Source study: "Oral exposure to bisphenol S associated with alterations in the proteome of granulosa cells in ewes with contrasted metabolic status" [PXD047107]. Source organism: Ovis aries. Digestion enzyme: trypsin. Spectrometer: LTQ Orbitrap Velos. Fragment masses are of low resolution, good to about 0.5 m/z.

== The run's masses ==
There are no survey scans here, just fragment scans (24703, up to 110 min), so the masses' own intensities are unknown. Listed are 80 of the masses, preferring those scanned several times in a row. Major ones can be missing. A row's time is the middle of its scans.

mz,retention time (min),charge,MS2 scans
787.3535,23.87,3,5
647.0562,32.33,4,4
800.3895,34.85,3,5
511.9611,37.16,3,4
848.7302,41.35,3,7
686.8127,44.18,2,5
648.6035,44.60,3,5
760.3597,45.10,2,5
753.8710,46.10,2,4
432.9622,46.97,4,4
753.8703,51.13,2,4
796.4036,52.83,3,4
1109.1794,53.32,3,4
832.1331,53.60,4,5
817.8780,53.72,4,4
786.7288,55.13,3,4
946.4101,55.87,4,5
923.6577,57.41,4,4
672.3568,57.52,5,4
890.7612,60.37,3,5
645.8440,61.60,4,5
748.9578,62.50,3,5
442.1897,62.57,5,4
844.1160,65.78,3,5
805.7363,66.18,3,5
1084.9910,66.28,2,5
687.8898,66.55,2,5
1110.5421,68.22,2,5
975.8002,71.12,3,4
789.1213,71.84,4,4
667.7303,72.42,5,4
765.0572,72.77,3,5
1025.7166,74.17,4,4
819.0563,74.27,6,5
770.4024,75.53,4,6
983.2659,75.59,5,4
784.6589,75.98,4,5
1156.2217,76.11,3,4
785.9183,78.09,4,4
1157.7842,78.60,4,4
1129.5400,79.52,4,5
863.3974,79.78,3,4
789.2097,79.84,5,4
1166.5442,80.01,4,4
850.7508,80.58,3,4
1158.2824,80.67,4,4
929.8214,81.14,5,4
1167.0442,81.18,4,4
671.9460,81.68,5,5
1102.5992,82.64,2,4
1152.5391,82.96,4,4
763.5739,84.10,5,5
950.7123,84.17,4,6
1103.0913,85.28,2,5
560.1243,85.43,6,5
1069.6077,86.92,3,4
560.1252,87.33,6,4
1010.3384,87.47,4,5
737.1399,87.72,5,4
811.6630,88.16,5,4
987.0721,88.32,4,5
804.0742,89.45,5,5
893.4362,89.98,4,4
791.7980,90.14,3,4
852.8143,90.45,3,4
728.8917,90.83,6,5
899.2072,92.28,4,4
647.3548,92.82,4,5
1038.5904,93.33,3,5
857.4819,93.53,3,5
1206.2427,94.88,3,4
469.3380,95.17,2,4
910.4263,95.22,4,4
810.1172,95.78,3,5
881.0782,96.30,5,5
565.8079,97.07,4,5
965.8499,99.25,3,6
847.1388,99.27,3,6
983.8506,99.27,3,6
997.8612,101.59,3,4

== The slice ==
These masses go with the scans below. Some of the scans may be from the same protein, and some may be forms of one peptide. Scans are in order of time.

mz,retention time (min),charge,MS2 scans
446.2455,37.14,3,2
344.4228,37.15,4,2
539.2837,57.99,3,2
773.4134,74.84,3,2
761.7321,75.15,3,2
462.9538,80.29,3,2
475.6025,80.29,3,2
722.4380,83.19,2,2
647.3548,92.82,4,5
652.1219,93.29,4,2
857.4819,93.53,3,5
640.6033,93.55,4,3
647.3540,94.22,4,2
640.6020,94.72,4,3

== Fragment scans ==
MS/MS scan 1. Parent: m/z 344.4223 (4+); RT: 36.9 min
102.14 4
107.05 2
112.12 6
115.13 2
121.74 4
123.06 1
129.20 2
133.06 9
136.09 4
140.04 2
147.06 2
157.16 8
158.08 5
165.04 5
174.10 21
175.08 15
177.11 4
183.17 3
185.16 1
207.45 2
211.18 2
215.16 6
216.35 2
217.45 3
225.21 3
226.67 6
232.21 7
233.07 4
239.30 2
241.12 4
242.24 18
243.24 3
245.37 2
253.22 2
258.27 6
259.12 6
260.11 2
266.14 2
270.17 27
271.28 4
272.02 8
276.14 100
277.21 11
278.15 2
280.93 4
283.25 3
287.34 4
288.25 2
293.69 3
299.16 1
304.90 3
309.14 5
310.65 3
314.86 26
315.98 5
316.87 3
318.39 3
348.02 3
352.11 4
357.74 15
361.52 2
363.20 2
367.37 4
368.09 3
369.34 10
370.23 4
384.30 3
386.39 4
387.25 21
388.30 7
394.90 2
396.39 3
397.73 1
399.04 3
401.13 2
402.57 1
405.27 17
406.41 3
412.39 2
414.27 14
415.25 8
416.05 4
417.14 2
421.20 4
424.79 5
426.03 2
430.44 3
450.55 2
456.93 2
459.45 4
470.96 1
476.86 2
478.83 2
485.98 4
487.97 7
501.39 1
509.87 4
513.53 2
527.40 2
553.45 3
Fragment annotation:
136.09  Y immonium
175.08  y1
242.24  a2
270.17  b2
276.14  y2
387.25  y3-H2O
388.30  y3-H2O isotope
405.27  y3
406.41  y3 isotope
414.27  b4
Assignment: RISGLIYEETR plus a calcium ion in place of two protons (+37.947 Da), site not determined
Match confidence: fairly confident, 90%
From: Histone H4 (JEQ12_000786, A0A836CVN3)

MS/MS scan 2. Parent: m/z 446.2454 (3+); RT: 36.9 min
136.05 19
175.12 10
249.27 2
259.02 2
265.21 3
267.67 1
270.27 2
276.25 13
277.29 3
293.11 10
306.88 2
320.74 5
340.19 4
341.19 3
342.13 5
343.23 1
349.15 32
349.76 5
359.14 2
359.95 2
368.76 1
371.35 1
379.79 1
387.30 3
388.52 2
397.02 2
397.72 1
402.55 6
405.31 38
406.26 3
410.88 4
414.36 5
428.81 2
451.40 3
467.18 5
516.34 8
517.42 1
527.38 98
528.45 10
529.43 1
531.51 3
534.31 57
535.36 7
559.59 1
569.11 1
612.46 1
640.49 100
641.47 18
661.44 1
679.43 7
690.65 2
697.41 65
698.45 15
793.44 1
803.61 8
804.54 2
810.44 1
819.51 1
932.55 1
Against scan 1, this peptide measures about 37.95 Da lighter. The peaks in common include that scan's b2, b4, y1, y2 and y3.
Fragment annotation:
175.12  y1
270.27  b2
276.25  y2
320.74  b6++
349.15  y5++
387.30  y3-H2O
402.55  b7++
405.31  y3
406.26  y3 isotope
414.36  b4
516.34  y4-H2O
517.42  y4-H2O isotope
527.38  b5
528.45  b5 isotope
531.51  b9++
534.31  y4
535.36  y4 isotope
640.49  b6
641.47  b6 isotope
679.43  y5-H2O
697.41  y5
698.45  y5 isotope
803.61  b7
804.54  b7 isotope
810.44  y6
932.55  b8
Assignment: RISGLIYEETR
Match confidence: confident, 99%
From: Histone H4 (JEQ12_000786, A0A836CVN3)

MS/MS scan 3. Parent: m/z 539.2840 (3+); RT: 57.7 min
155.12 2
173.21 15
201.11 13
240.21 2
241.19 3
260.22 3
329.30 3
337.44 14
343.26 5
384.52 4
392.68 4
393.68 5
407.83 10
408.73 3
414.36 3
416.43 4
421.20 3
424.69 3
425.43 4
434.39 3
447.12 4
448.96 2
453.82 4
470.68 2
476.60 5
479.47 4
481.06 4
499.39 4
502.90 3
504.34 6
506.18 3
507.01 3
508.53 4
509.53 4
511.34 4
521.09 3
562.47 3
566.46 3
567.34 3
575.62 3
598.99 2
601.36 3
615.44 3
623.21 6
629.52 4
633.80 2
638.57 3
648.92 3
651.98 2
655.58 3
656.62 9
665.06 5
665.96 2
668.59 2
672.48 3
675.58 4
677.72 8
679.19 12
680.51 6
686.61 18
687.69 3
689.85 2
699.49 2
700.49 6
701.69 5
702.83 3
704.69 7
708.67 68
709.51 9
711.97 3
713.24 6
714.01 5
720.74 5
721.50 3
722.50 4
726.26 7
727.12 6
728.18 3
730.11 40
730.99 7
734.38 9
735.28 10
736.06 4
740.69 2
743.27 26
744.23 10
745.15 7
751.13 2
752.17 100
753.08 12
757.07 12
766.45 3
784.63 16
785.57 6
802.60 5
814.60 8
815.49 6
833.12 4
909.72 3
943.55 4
Fragment annotation:
173.21  a2
201.11  b2
260.22  y2
337.44  y6++
407.83  b7++
679.19  b12++
708.67  y12++
735.28  b13++
743.27  y13-H2O++ or y13-NH3++
752.17  y13++
943.55  b8
Assignment: ISGLIYEETRGVLK plus a calcium ion in place of two protons (+37.947 Da), site not determined
Match confidence: fairly confident, 90%
From: Histone H4 (JEQ12_000786, A0A836CVN3)

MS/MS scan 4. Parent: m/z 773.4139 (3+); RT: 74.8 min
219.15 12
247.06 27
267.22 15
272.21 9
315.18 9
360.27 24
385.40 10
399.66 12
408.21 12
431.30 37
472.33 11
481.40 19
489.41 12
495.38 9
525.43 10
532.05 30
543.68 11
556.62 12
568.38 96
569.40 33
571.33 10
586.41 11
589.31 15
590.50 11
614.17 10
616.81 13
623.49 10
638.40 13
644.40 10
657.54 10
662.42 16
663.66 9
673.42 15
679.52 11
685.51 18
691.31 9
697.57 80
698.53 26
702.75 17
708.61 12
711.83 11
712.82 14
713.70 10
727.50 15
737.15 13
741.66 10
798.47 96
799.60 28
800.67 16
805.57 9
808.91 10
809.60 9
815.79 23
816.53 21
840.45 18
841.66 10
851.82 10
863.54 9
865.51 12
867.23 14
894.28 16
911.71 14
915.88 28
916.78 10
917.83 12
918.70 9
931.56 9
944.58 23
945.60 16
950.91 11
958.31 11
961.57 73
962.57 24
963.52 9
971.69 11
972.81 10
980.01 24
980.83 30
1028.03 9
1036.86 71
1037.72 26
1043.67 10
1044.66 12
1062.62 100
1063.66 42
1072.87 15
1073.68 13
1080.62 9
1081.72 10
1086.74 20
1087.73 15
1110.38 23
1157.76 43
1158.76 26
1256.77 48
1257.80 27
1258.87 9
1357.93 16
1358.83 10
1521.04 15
Fragment annotation:
360.27  y2 or b3
431.30  y3
489.41  b4
568.38  y4
569.40  y4 isotope
616.81  y10++
679.52  b12++ or y5-H2O
697.57  y5
698.53  y5 isotope
798.47  y6
799.60  y6 isotope
808.91  y13++
915.88  y15++
944.58  b16++ or y7-NH3
961.57  y7
962.57  y7 isotope
980.01  b17++ or y16++
1036.86  y17++
1062.62  y8
1063.66  y8 isotope
1072.87  b18++
1086.74  b9
1087.73  b9 isotope
1110.38  y18++
1157.76  b10
1158.76  b10 isotope
1256.77  b11
1257.80  b11 isotope
Assignment: VFLENVIRDAVTYTEHAK(cam)R
Match confidence: tentative, 60%
Other possibilities: VFLENVIRDAVTYTEH(cam)AKR (doubtful, 15%)
The site of the modification is ambiguous.
From: Histone H4 (JEQ12_000786, A0A836CVN3), if the peptide is right

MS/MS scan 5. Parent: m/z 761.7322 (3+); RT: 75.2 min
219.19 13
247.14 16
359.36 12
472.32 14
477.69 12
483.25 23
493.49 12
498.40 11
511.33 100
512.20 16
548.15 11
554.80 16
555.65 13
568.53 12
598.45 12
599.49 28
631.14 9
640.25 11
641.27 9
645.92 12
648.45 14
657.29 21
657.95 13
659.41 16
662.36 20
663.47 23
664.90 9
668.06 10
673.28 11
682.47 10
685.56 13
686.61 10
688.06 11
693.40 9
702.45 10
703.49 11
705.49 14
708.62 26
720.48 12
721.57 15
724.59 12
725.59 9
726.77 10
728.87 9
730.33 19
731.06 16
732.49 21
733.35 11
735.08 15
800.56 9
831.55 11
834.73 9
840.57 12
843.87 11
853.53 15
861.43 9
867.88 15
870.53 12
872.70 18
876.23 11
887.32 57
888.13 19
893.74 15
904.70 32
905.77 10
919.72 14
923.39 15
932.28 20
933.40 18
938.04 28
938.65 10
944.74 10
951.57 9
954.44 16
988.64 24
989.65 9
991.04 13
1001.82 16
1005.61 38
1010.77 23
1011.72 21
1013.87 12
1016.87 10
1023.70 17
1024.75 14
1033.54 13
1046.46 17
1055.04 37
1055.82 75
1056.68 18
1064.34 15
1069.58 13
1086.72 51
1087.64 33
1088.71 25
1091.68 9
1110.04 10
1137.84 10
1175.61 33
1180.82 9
Fragment annotation: nothing assigned
Assignment: unassigned

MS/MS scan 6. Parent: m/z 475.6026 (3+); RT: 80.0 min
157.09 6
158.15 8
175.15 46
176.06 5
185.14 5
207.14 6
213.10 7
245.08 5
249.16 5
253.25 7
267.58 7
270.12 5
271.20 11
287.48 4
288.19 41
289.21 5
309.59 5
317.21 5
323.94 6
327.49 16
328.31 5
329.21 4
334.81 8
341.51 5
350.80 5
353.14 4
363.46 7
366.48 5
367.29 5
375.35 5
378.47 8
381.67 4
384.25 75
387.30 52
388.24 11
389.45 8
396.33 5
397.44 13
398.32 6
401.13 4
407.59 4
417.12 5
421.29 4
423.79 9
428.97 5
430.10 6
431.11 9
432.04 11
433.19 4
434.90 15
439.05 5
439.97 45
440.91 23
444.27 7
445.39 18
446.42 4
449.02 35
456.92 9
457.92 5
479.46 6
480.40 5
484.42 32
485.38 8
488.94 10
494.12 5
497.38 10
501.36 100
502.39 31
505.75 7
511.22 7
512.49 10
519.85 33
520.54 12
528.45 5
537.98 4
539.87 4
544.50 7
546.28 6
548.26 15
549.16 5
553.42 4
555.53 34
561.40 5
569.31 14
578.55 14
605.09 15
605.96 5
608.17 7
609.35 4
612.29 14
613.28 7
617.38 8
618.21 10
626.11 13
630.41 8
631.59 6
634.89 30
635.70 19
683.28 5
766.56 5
Fragment annotation:
175.15  y1
271.20  y2-NH3
288.19  y2
334.81  y5++
387.30  y3
388.24  y3 isotope
423.79  y10+++
456.92  y11+++
497.38  b5
501.36  y4
502.39  y4 isotope
519.85  b9++
569.31  b10++ or y9-H2O++
578.55  y9++
626.11  b11++ or y10-H2O++
634.89  y10++
Assignment: GVLKVFLENVIR plus a calcium ion in place of two protons (+37.947 Da), site not determined
Match confidence: fairly confident, 90%
From: Histone H4 (JEQ12_000786, A0A836CVN3)

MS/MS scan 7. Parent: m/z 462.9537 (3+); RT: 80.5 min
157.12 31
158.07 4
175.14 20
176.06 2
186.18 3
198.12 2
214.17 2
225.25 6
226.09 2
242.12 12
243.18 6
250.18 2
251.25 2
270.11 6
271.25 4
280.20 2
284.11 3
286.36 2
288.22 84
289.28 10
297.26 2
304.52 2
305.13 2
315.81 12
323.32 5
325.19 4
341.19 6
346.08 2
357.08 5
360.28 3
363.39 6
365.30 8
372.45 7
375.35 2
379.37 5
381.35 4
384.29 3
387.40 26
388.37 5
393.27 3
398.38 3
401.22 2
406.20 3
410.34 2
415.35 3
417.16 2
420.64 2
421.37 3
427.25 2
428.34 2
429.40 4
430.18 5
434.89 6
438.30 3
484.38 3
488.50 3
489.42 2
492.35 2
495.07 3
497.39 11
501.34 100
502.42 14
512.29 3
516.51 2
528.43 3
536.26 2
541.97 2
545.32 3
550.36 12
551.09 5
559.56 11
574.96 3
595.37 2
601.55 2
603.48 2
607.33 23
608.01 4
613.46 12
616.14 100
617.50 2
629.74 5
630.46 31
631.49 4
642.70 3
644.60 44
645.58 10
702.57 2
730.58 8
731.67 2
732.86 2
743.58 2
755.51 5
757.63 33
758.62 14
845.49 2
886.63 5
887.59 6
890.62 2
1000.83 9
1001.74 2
Relative to scan 6, the neutral mass is about 37.95 Da lighter. Recurring here: scan 6's b5, y1, y2, y3 and y4. Shifted by that mass, divided by the ion's charge: that scan's y5++ to 315.81, y9++ to 559.56, y10++ to 616.14.
Fragment annotation:
157.12  b2
175.14  y1
288.22  y2
315.81  y5++
381.35  b4-NH3
387.40  y3
388.37  y3 isotope
398.38  b4
484.38  y4-NH3
497.39  b5
501.34  y4
502.42  y4 isotope
550.36  b10++ or y9-H2O++
559.56  y9++
613.46  y5-NH3
616.14  y10++
630.46  y5
631.49  y5 isotope
644.60  b6
645.58  b6 isotope
743.58  y6
757.63  b7
758.62  b7 isotope
886.63  b8
890.62  y7
1000.83  b9
1001.74  b9 isotope
Assignment: GVLKVFLENVIR
Match confidence: confident, 99%
From: Histone H4 (JEQ12_000786, A0A836CVN3)

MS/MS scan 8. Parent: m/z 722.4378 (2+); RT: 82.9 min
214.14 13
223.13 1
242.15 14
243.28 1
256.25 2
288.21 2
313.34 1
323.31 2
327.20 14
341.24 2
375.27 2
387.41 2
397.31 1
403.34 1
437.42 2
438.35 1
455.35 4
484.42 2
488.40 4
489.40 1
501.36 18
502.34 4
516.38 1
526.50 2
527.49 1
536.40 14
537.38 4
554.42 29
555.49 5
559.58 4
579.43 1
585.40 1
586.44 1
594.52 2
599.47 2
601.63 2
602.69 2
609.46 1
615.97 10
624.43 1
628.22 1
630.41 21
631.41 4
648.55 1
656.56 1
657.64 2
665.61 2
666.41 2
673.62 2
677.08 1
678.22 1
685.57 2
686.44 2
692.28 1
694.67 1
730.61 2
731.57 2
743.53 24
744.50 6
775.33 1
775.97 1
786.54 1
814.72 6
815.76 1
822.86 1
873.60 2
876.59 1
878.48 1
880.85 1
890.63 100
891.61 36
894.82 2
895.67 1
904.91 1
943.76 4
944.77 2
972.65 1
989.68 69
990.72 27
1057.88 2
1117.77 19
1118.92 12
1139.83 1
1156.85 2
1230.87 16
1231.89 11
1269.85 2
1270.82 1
Relative to scan 7, this peptide measures about 57.02 Da heavier. The peaks in common include that scan's y2, y4, y5, y6, y7, y9++ and y10++. Shifted by that mass: that scan's b2 to 214.14, b4 to 455.35, b5 to 554.42, b7 to 814.72, b8 to 943.76.
Fragment annotation:
214.14  b2
288.21  y2
327.20  b3
455.35  b4
501.36  y4
502.34  y4 isotope
526.50  a5
536.40  b5-H2O
554.42  b5
555.49  b5 isotope
559.58  y9++
615.97  y10++
630.41  y5
631.41  y5 isotope
743.53  y6
744.50  y6 isotope
814.72  b7
815.76  b7 isotope
890.63  y7
891.61  y7 isotope
943.76  b8
944.77  b8 isotope
989.68  y8
990.72  y8 isotope
1117.77  y9
1118.92  y9 isotope
1156.85  b10
1230.87  y10
1231.89  y10 isotope
1269.85  b11
1270.82  b11 isotope
Assignment: (cam)-GVLKVFLENVIR
Match confidence: fairly confident, 85%
From: Histone H4 (JEQ12_000786, A0A836CVN3)

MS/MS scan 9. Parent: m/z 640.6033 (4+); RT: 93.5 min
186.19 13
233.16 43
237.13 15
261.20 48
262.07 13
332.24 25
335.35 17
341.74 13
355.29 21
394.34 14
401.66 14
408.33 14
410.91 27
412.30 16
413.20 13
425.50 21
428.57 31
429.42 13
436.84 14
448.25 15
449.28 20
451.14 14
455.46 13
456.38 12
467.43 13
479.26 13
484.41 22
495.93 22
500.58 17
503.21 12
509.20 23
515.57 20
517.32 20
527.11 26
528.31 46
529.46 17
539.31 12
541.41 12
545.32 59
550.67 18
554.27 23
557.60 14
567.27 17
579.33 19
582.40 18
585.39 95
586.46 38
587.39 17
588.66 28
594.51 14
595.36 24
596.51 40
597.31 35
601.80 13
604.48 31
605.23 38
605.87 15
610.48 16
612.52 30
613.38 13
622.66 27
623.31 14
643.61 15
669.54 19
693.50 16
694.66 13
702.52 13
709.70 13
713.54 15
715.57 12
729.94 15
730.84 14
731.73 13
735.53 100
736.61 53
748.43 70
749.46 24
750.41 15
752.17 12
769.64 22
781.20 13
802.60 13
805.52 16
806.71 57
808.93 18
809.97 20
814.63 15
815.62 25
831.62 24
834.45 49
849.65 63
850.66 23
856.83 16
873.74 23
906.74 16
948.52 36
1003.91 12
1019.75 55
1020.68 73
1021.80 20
Fragment annotation:
186.19  a2
355.29  y3
455.46  b4
484.41  y4
585.39  y5
586.46  y5 isotope
702.52  y12++ or y18+++
713.54  b12++
748.43  y6
749.46  y6 isotope
752.17  y13++
806.71  b14++
808.93  y14++
814.63  b7
849.65  y7
850.66  y7 isotope
873.74  y15++
906.74  b16++
948.52  y8
1019.75  y9
Assignment: (cam)-GVLKVFLENVIRDAVTYTEHAK
Match confidence: tentative, 45%
Other possibilities: GVLK(cam)VFLENVIRDAVTYTEHAK (doubtful, 25%)
The site of the modification is ambiguous.
From: Histone H4 (JEQ12_000786, A0A836CVN3), if the peptide is right

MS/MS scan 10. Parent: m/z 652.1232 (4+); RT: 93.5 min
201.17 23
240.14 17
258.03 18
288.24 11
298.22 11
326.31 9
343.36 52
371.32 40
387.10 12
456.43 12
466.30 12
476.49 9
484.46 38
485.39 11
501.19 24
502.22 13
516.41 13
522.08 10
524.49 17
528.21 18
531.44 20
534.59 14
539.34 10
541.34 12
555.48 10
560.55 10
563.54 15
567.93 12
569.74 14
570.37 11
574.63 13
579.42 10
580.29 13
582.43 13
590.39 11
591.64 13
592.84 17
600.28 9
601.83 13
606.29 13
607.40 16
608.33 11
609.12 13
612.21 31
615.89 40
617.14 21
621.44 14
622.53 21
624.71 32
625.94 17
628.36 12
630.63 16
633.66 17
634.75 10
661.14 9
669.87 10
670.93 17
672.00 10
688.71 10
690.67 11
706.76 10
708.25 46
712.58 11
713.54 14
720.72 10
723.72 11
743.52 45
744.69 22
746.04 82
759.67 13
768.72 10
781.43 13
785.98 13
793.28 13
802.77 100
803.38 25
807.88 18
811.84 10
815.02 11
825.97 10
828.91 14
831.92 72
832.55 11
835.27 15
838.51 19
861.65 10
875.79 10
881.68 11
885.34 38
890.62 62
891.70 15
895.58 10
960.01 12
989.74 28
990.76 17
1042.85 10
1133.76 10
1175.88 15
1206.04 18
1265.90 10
Fragment annotation:
201.17  b2
288.24  y2
371.32  b4
484.46  b5
485.39  b5 isotope
501.19  y4
615.89  y10++ or b16-H2O+++
688.71  b12++
708.25  y17+++
743.52  y6
744.69  y6 isotope
746.04  y18+++
802.77  y20+++
831.92  y21+++
890.62  y7
891.70  y7 isotope
989.74  y8
990.76  y8 isotope
Assignment: ISGLIYE(cam)ETRGVLKVFLENVIR
Match confidence: doubtful, 35%
Other possibilities: ISGLIYEE(cam)TRGVLKVFLENVIR (doubtful, 30%)
The site of the modification is ambiguous.
From: Histone H4 (JEQ12_000786, A0A836CVN3), if the peptide is right

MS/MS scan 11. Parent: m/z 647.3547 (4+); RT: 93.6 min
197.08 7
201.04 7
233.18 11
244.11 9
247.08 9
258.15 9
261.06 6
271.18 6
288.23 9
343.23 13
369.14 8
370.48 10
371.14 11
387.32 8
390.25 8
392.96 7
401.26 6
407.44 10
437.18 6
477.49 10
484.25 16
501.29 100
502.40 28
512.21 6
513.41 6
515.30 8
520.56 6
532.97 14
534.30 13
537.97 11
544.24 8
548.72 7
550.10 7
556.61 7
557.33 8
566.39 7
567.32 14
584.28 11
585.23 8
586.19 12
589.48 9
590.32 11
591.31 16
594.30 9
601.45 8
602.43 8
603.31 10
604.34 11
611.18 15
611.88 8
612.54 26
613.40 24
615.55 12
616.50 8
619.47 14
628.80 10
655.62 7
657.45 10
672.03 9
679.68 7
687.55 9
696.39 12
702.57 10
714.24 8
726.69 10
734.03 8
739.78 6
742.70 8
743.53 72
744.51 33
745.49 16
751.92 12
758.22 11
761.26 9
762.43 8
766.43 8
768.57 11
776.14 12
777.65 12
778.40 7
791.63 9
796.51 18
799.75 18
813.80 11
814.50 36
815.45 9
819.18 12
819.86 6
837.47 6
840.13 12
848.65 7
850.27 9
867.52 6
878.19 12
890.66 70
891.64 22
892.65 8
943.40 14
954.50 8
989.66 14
Against scan 6, this peptide measures about 1161.60 Da heavier. The peaks in common include that scan's y2, y3 and y4.
Fragment annotation:
258.15  b3
288.23  y2
387.32  y3
501.29  y4
502.40  y4 isotope
743.53  y6
744.51  y6 isotope
796.51  b7-H2O or y20+++
799.75  b14++
814.50  b7
815.45  b7 isotope
890.66  y7
891.64  y7 isotope
943.40  b8
989.66  y8
Assignment: ISGLIYEETRGVLKVFLENVIR and a calcium ion in place of two protons (+37.947 Da), position not fixed by the fragments
Match confidence: fairly confident, 90%
From: Histone H4 (JEQ12_000786, A0A836CVN3)

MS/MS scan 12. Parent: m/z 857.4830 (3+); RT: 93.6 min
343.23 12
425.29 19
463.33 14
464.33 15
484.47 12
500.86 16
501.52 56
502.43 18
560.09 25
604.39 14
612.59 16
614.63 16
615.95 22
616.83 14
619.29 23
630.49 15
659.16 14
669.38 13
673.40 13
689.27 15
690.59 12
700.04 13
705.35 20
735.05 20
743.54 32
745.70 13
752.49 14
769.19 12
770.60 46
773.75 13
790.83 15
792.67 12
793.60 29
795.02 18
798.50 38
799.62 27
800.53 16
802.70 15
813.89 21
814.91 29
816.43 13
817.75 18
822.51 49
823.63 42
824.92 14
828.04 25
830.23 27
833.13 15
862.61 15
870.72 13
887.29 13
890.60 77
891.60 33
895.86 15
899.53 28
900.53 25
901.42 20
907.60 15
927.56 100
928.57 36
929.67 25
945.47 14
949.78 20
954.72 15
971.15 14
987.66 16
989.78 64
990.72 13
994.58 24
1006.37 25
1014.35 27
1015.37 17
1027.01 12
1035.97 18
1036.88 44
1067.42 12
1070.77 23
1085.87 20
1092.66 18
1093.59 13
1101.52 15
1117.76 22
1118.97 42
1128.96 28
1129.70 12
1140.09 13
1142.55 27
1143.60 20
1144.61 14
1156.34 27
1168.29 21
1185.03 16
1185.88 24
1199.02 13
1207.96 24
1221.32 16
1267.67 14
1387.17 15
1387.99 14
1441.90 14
Compared with scan 11, this peptide measures about 15.96 Da lighter. Recurring here: that scan's y4, y6, y7 and y8. Shifted by that mass: that scan's b7 to 798.50, b8 to 927.56.
Fragment annotation:
501.52  y4
502.43  y4 isotope
630.49  y5
743.54  y6
798.50  b7
822.51  y14++
887.29  y15++
890.60  y7
891.60  y7 isotope
899.53  a8
927.56  b8
928.57  b8 isotope
971.15  b17++
989.78  y8
990.72  y8 isotope
1092.66  b19++
1117.76  y9
1185.88  y20++
1199.02  b21++
Assignment: ISGLIYEETRGVLKVFLENVIR and a sodium ion in place of a proton (+21.982 Da), position not fixed by the fragments
Match confidence: fairly confident, 90%
From: Histone H4 (JEQ12_000786, A0A836CVN3)

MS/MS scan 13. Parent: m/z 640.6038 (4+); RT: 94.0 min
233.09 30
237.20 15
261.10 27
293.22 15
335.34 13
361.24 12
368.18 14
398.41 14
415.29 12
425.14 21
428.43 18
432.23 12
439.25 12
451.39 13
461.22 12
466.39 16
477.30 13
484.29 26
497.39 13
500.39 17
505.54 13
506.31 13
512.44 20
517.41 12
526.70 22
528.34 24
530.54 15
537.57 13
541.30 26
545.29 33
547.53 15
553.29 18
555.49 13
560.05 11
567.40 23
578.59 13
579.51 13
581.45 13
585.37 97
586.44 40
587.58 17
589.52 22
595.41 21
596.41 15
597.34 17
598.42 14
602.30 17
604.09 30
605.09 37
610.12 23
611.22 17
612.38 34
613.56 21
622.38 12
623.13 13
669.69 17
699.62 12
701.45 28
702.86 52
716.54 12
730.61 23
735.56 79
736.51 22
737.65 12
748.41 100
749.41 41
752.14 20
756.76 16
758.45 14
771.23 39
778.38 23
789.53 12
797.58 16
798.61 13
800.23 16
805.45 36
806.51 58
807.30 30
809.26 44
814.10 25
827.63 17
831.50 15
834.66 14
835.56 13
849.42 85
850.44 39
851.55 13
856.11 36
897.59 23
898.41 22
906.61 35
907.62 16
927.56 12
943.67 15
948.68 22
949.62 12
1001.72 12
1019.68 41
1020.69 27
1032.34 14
Fragment annotation: nothing assigned
Assignment: no confident match

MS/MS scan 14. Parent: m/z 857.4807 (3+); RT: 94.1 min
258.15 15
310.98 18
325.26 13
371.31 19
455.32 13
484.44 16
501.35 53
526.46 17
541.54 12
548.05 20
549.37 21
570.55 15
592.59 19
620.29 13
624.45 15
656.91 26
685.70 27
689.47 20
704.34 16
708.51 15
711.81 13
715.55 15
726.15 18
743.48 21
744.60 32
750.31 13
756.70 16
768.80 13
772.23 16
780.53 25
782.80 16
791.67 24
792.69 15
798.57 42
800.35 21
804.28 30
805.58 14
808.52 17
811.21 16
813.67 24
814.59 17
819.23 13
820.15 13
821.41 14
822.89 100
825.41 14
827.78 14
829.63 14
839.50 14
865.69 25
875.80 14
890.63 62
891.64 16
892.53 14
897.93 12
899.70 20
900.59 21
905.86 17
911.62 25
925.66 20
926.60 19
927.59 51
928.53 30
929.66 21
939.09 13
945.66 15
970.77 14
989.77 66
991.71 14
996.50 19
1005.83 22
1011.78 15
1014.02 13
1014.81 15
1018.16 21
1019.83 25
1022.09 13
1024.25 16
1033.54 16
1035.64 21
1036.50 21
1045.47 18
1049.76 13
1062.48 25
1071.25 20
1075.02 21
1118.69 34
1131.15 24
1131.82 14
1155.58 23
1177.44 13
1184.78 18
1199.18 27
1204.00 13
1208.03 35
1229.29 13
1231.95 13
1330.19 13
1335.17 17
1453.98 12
The same precursor as scan 12 and at about the same time. The peaks in common include scan 12's b7, b8, y4, y6, y7, y8 and y14++.
Fragment annotation:
258.15  b3
371.31  b4
484.44  b5
501.35  y4
743.48  y6
772.23  y13++ or y19+++
780.53  b7-H2O
791.67  b14++
798.57  b7
822.89  y14++
890.63  y7
891.64  y7 isotope
927.59  b8
928.53  b8 isotope
989.77  y8
1184.78  b10
1229.29  y21++
1453.98  b13
Assignment: ISGLIYEETRGVLKVFLENVIR plus a sodium ion in place of a proton (+21.982 Da), site not determined
Match confidence: fairly confident, 90%
From: Histone H4 (JEQ12_000786, A0A836CVN3)

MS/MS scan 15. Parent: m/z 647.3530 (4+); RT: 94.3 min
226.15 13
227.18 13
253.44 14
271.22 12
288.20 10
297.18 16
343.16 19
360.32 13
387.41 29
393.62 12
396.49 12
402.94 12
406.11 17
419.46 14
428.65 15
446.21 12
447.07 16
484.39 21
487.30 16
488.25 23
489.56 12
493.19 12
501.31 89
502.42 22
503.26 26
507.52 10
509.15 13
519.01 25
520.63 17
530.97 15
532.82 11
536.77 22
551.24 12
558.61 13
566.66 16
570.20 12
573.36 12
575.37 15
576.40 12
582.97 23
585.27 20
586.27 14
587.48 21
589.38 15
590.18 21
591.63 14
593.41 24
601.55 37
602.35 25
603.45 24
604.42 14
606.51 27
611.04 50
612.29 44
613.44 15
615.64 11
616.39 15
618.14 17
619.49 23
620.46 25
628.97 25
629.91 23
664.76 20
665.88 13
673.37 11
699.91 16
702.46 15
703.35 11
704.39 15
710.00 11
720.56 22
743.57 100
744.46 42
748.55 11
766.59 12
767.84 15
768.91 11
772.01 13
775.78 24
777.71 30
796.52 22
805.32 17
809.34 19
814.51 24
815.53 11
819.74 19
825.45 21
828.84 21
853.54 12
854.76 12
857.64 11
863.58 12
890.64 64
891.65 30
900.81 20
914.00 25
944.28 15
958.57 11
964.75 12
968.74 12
Same precursor as scan 11. Recurring here: scan 11's b7, y3, y4, y6 and y7.
Fragment annotation:
387.41  y3
484.39  b5
501.31  y4
502.42  y4 isotope
743.57  y6
744.46  y6 isotope
814.51  b7
815.53  b7 isotope
890.64  y7
891.65  y7 isotope
Assignment: ISGLIYEETRGVLKVFLENVIR with a calcium ion in place of two protons (+37.947 Da); the site is not settled
Match confidence: fairly confident, 90%
From: Histone H4 (JEQ12_000786, A0A836CVN3)

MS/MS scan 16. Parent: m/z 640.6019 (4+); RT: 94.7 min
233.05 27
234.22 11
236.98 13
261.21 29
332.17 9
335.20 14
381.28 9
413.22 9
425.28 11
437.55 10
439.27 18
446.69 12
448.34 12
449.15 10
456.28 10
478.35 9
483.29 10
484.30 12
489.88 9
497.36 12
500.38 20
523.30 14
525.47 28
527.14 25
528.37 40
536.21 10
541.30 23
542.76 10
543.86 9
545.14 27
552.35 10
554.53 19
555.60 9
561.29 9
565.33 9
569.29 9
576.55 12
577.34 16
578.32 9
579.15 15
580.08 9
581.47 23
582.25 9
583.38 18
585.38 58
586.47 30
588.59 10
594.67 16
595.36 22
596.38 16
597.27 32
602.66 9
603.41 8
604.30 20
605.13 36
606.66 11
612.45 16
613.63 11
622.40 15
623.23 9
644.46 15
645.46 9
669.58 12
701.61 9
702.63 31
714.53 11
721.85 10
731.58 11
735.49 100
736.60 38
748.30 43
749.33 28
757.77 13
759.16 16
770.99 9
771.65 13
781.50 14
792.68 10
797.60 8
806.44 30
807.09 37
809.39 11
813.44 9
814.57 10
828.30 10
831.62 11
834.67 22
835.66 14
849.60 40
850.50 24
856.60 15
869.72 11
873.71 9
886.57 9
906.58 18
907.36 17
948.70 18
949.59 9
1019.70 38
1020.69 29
Fragment annotation: nothing assigned
Assignment: none found

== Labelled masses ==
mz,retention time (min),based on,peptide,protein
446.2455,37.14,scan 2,RISGLIYEETR,Histone H4 (A0A836CVN3)
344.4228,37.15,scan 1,"RISGLIYEETR, carrying a calcium ion in place of two protons (+37.947 Da) at an undetermined site",Histone H4 (A0A836CVN3)
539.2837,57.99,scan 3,ISGLIYEETRGVLK with a calcium ion in place of two protons (+37.947 Da) (unlocalised),Histone H4 (A0A836CVN3)
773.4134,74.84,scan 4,VFLENVIRDAVTYTEHAK(cam)R (uncertain),"Histone H4 (A0A836CVN3), if the peptide is right"
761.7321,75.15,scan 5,not assigned,-
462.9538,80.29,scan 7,GVLKVFLENVIR,Histone H4 (A0A836CVN3)
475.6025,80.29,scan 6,"GVLKVFLENVIR, carrying a calcium ion in place of two protons (+37.947 Da) at an undetermined site",Histone H4 (A0A836CVN3)
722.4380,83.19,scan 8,(cam)-GVLKVFLENVIR,Histone H4 (A0A836CVN3)
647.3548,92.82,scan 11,"ISGLIYEETRGVLKVFLENVIR plus a calcium ion in place of two protons (+37.947 Da), site not determined",Histone H4 (A0A836CVN3)
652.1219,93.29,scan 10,ISGLIYE(cam)ETRGVLKVFLENVIR (only a guess),"Histone H4 (A0A836CVN3), if the peptide is right"
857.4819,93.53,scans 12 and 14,ISGLIYEETRGVLKVFLENVIR with a sodium ion in place of a proton (+21.982 Da); the site is not settled,Histone H4 (A0A836CVN3)
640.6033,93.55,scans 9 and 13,(cam)-GVLKVFLENVIRDAVTYTEHAK (only a guess),"Histone H4 (A0A836CVN3), if the peptide is right"
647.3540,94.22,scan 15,ISGLIYEETRGVLKVFLENVIR with a calcium ion in place of two protons (+37.947 Da); the site is not settled,Histone H4 (A0A836CVN3)
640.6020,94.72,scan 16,not assigned,-

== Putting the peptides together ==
- Scans 1, 2, 3, 6, 7, 8, 11, 12, 14 and 15: 4 peptides of Histone H4 (JEQ12_000786, A0A836CVN3). These scans cover residues 46-68 of its 103 residues. Scans 4, 9 and 10 may belong here too.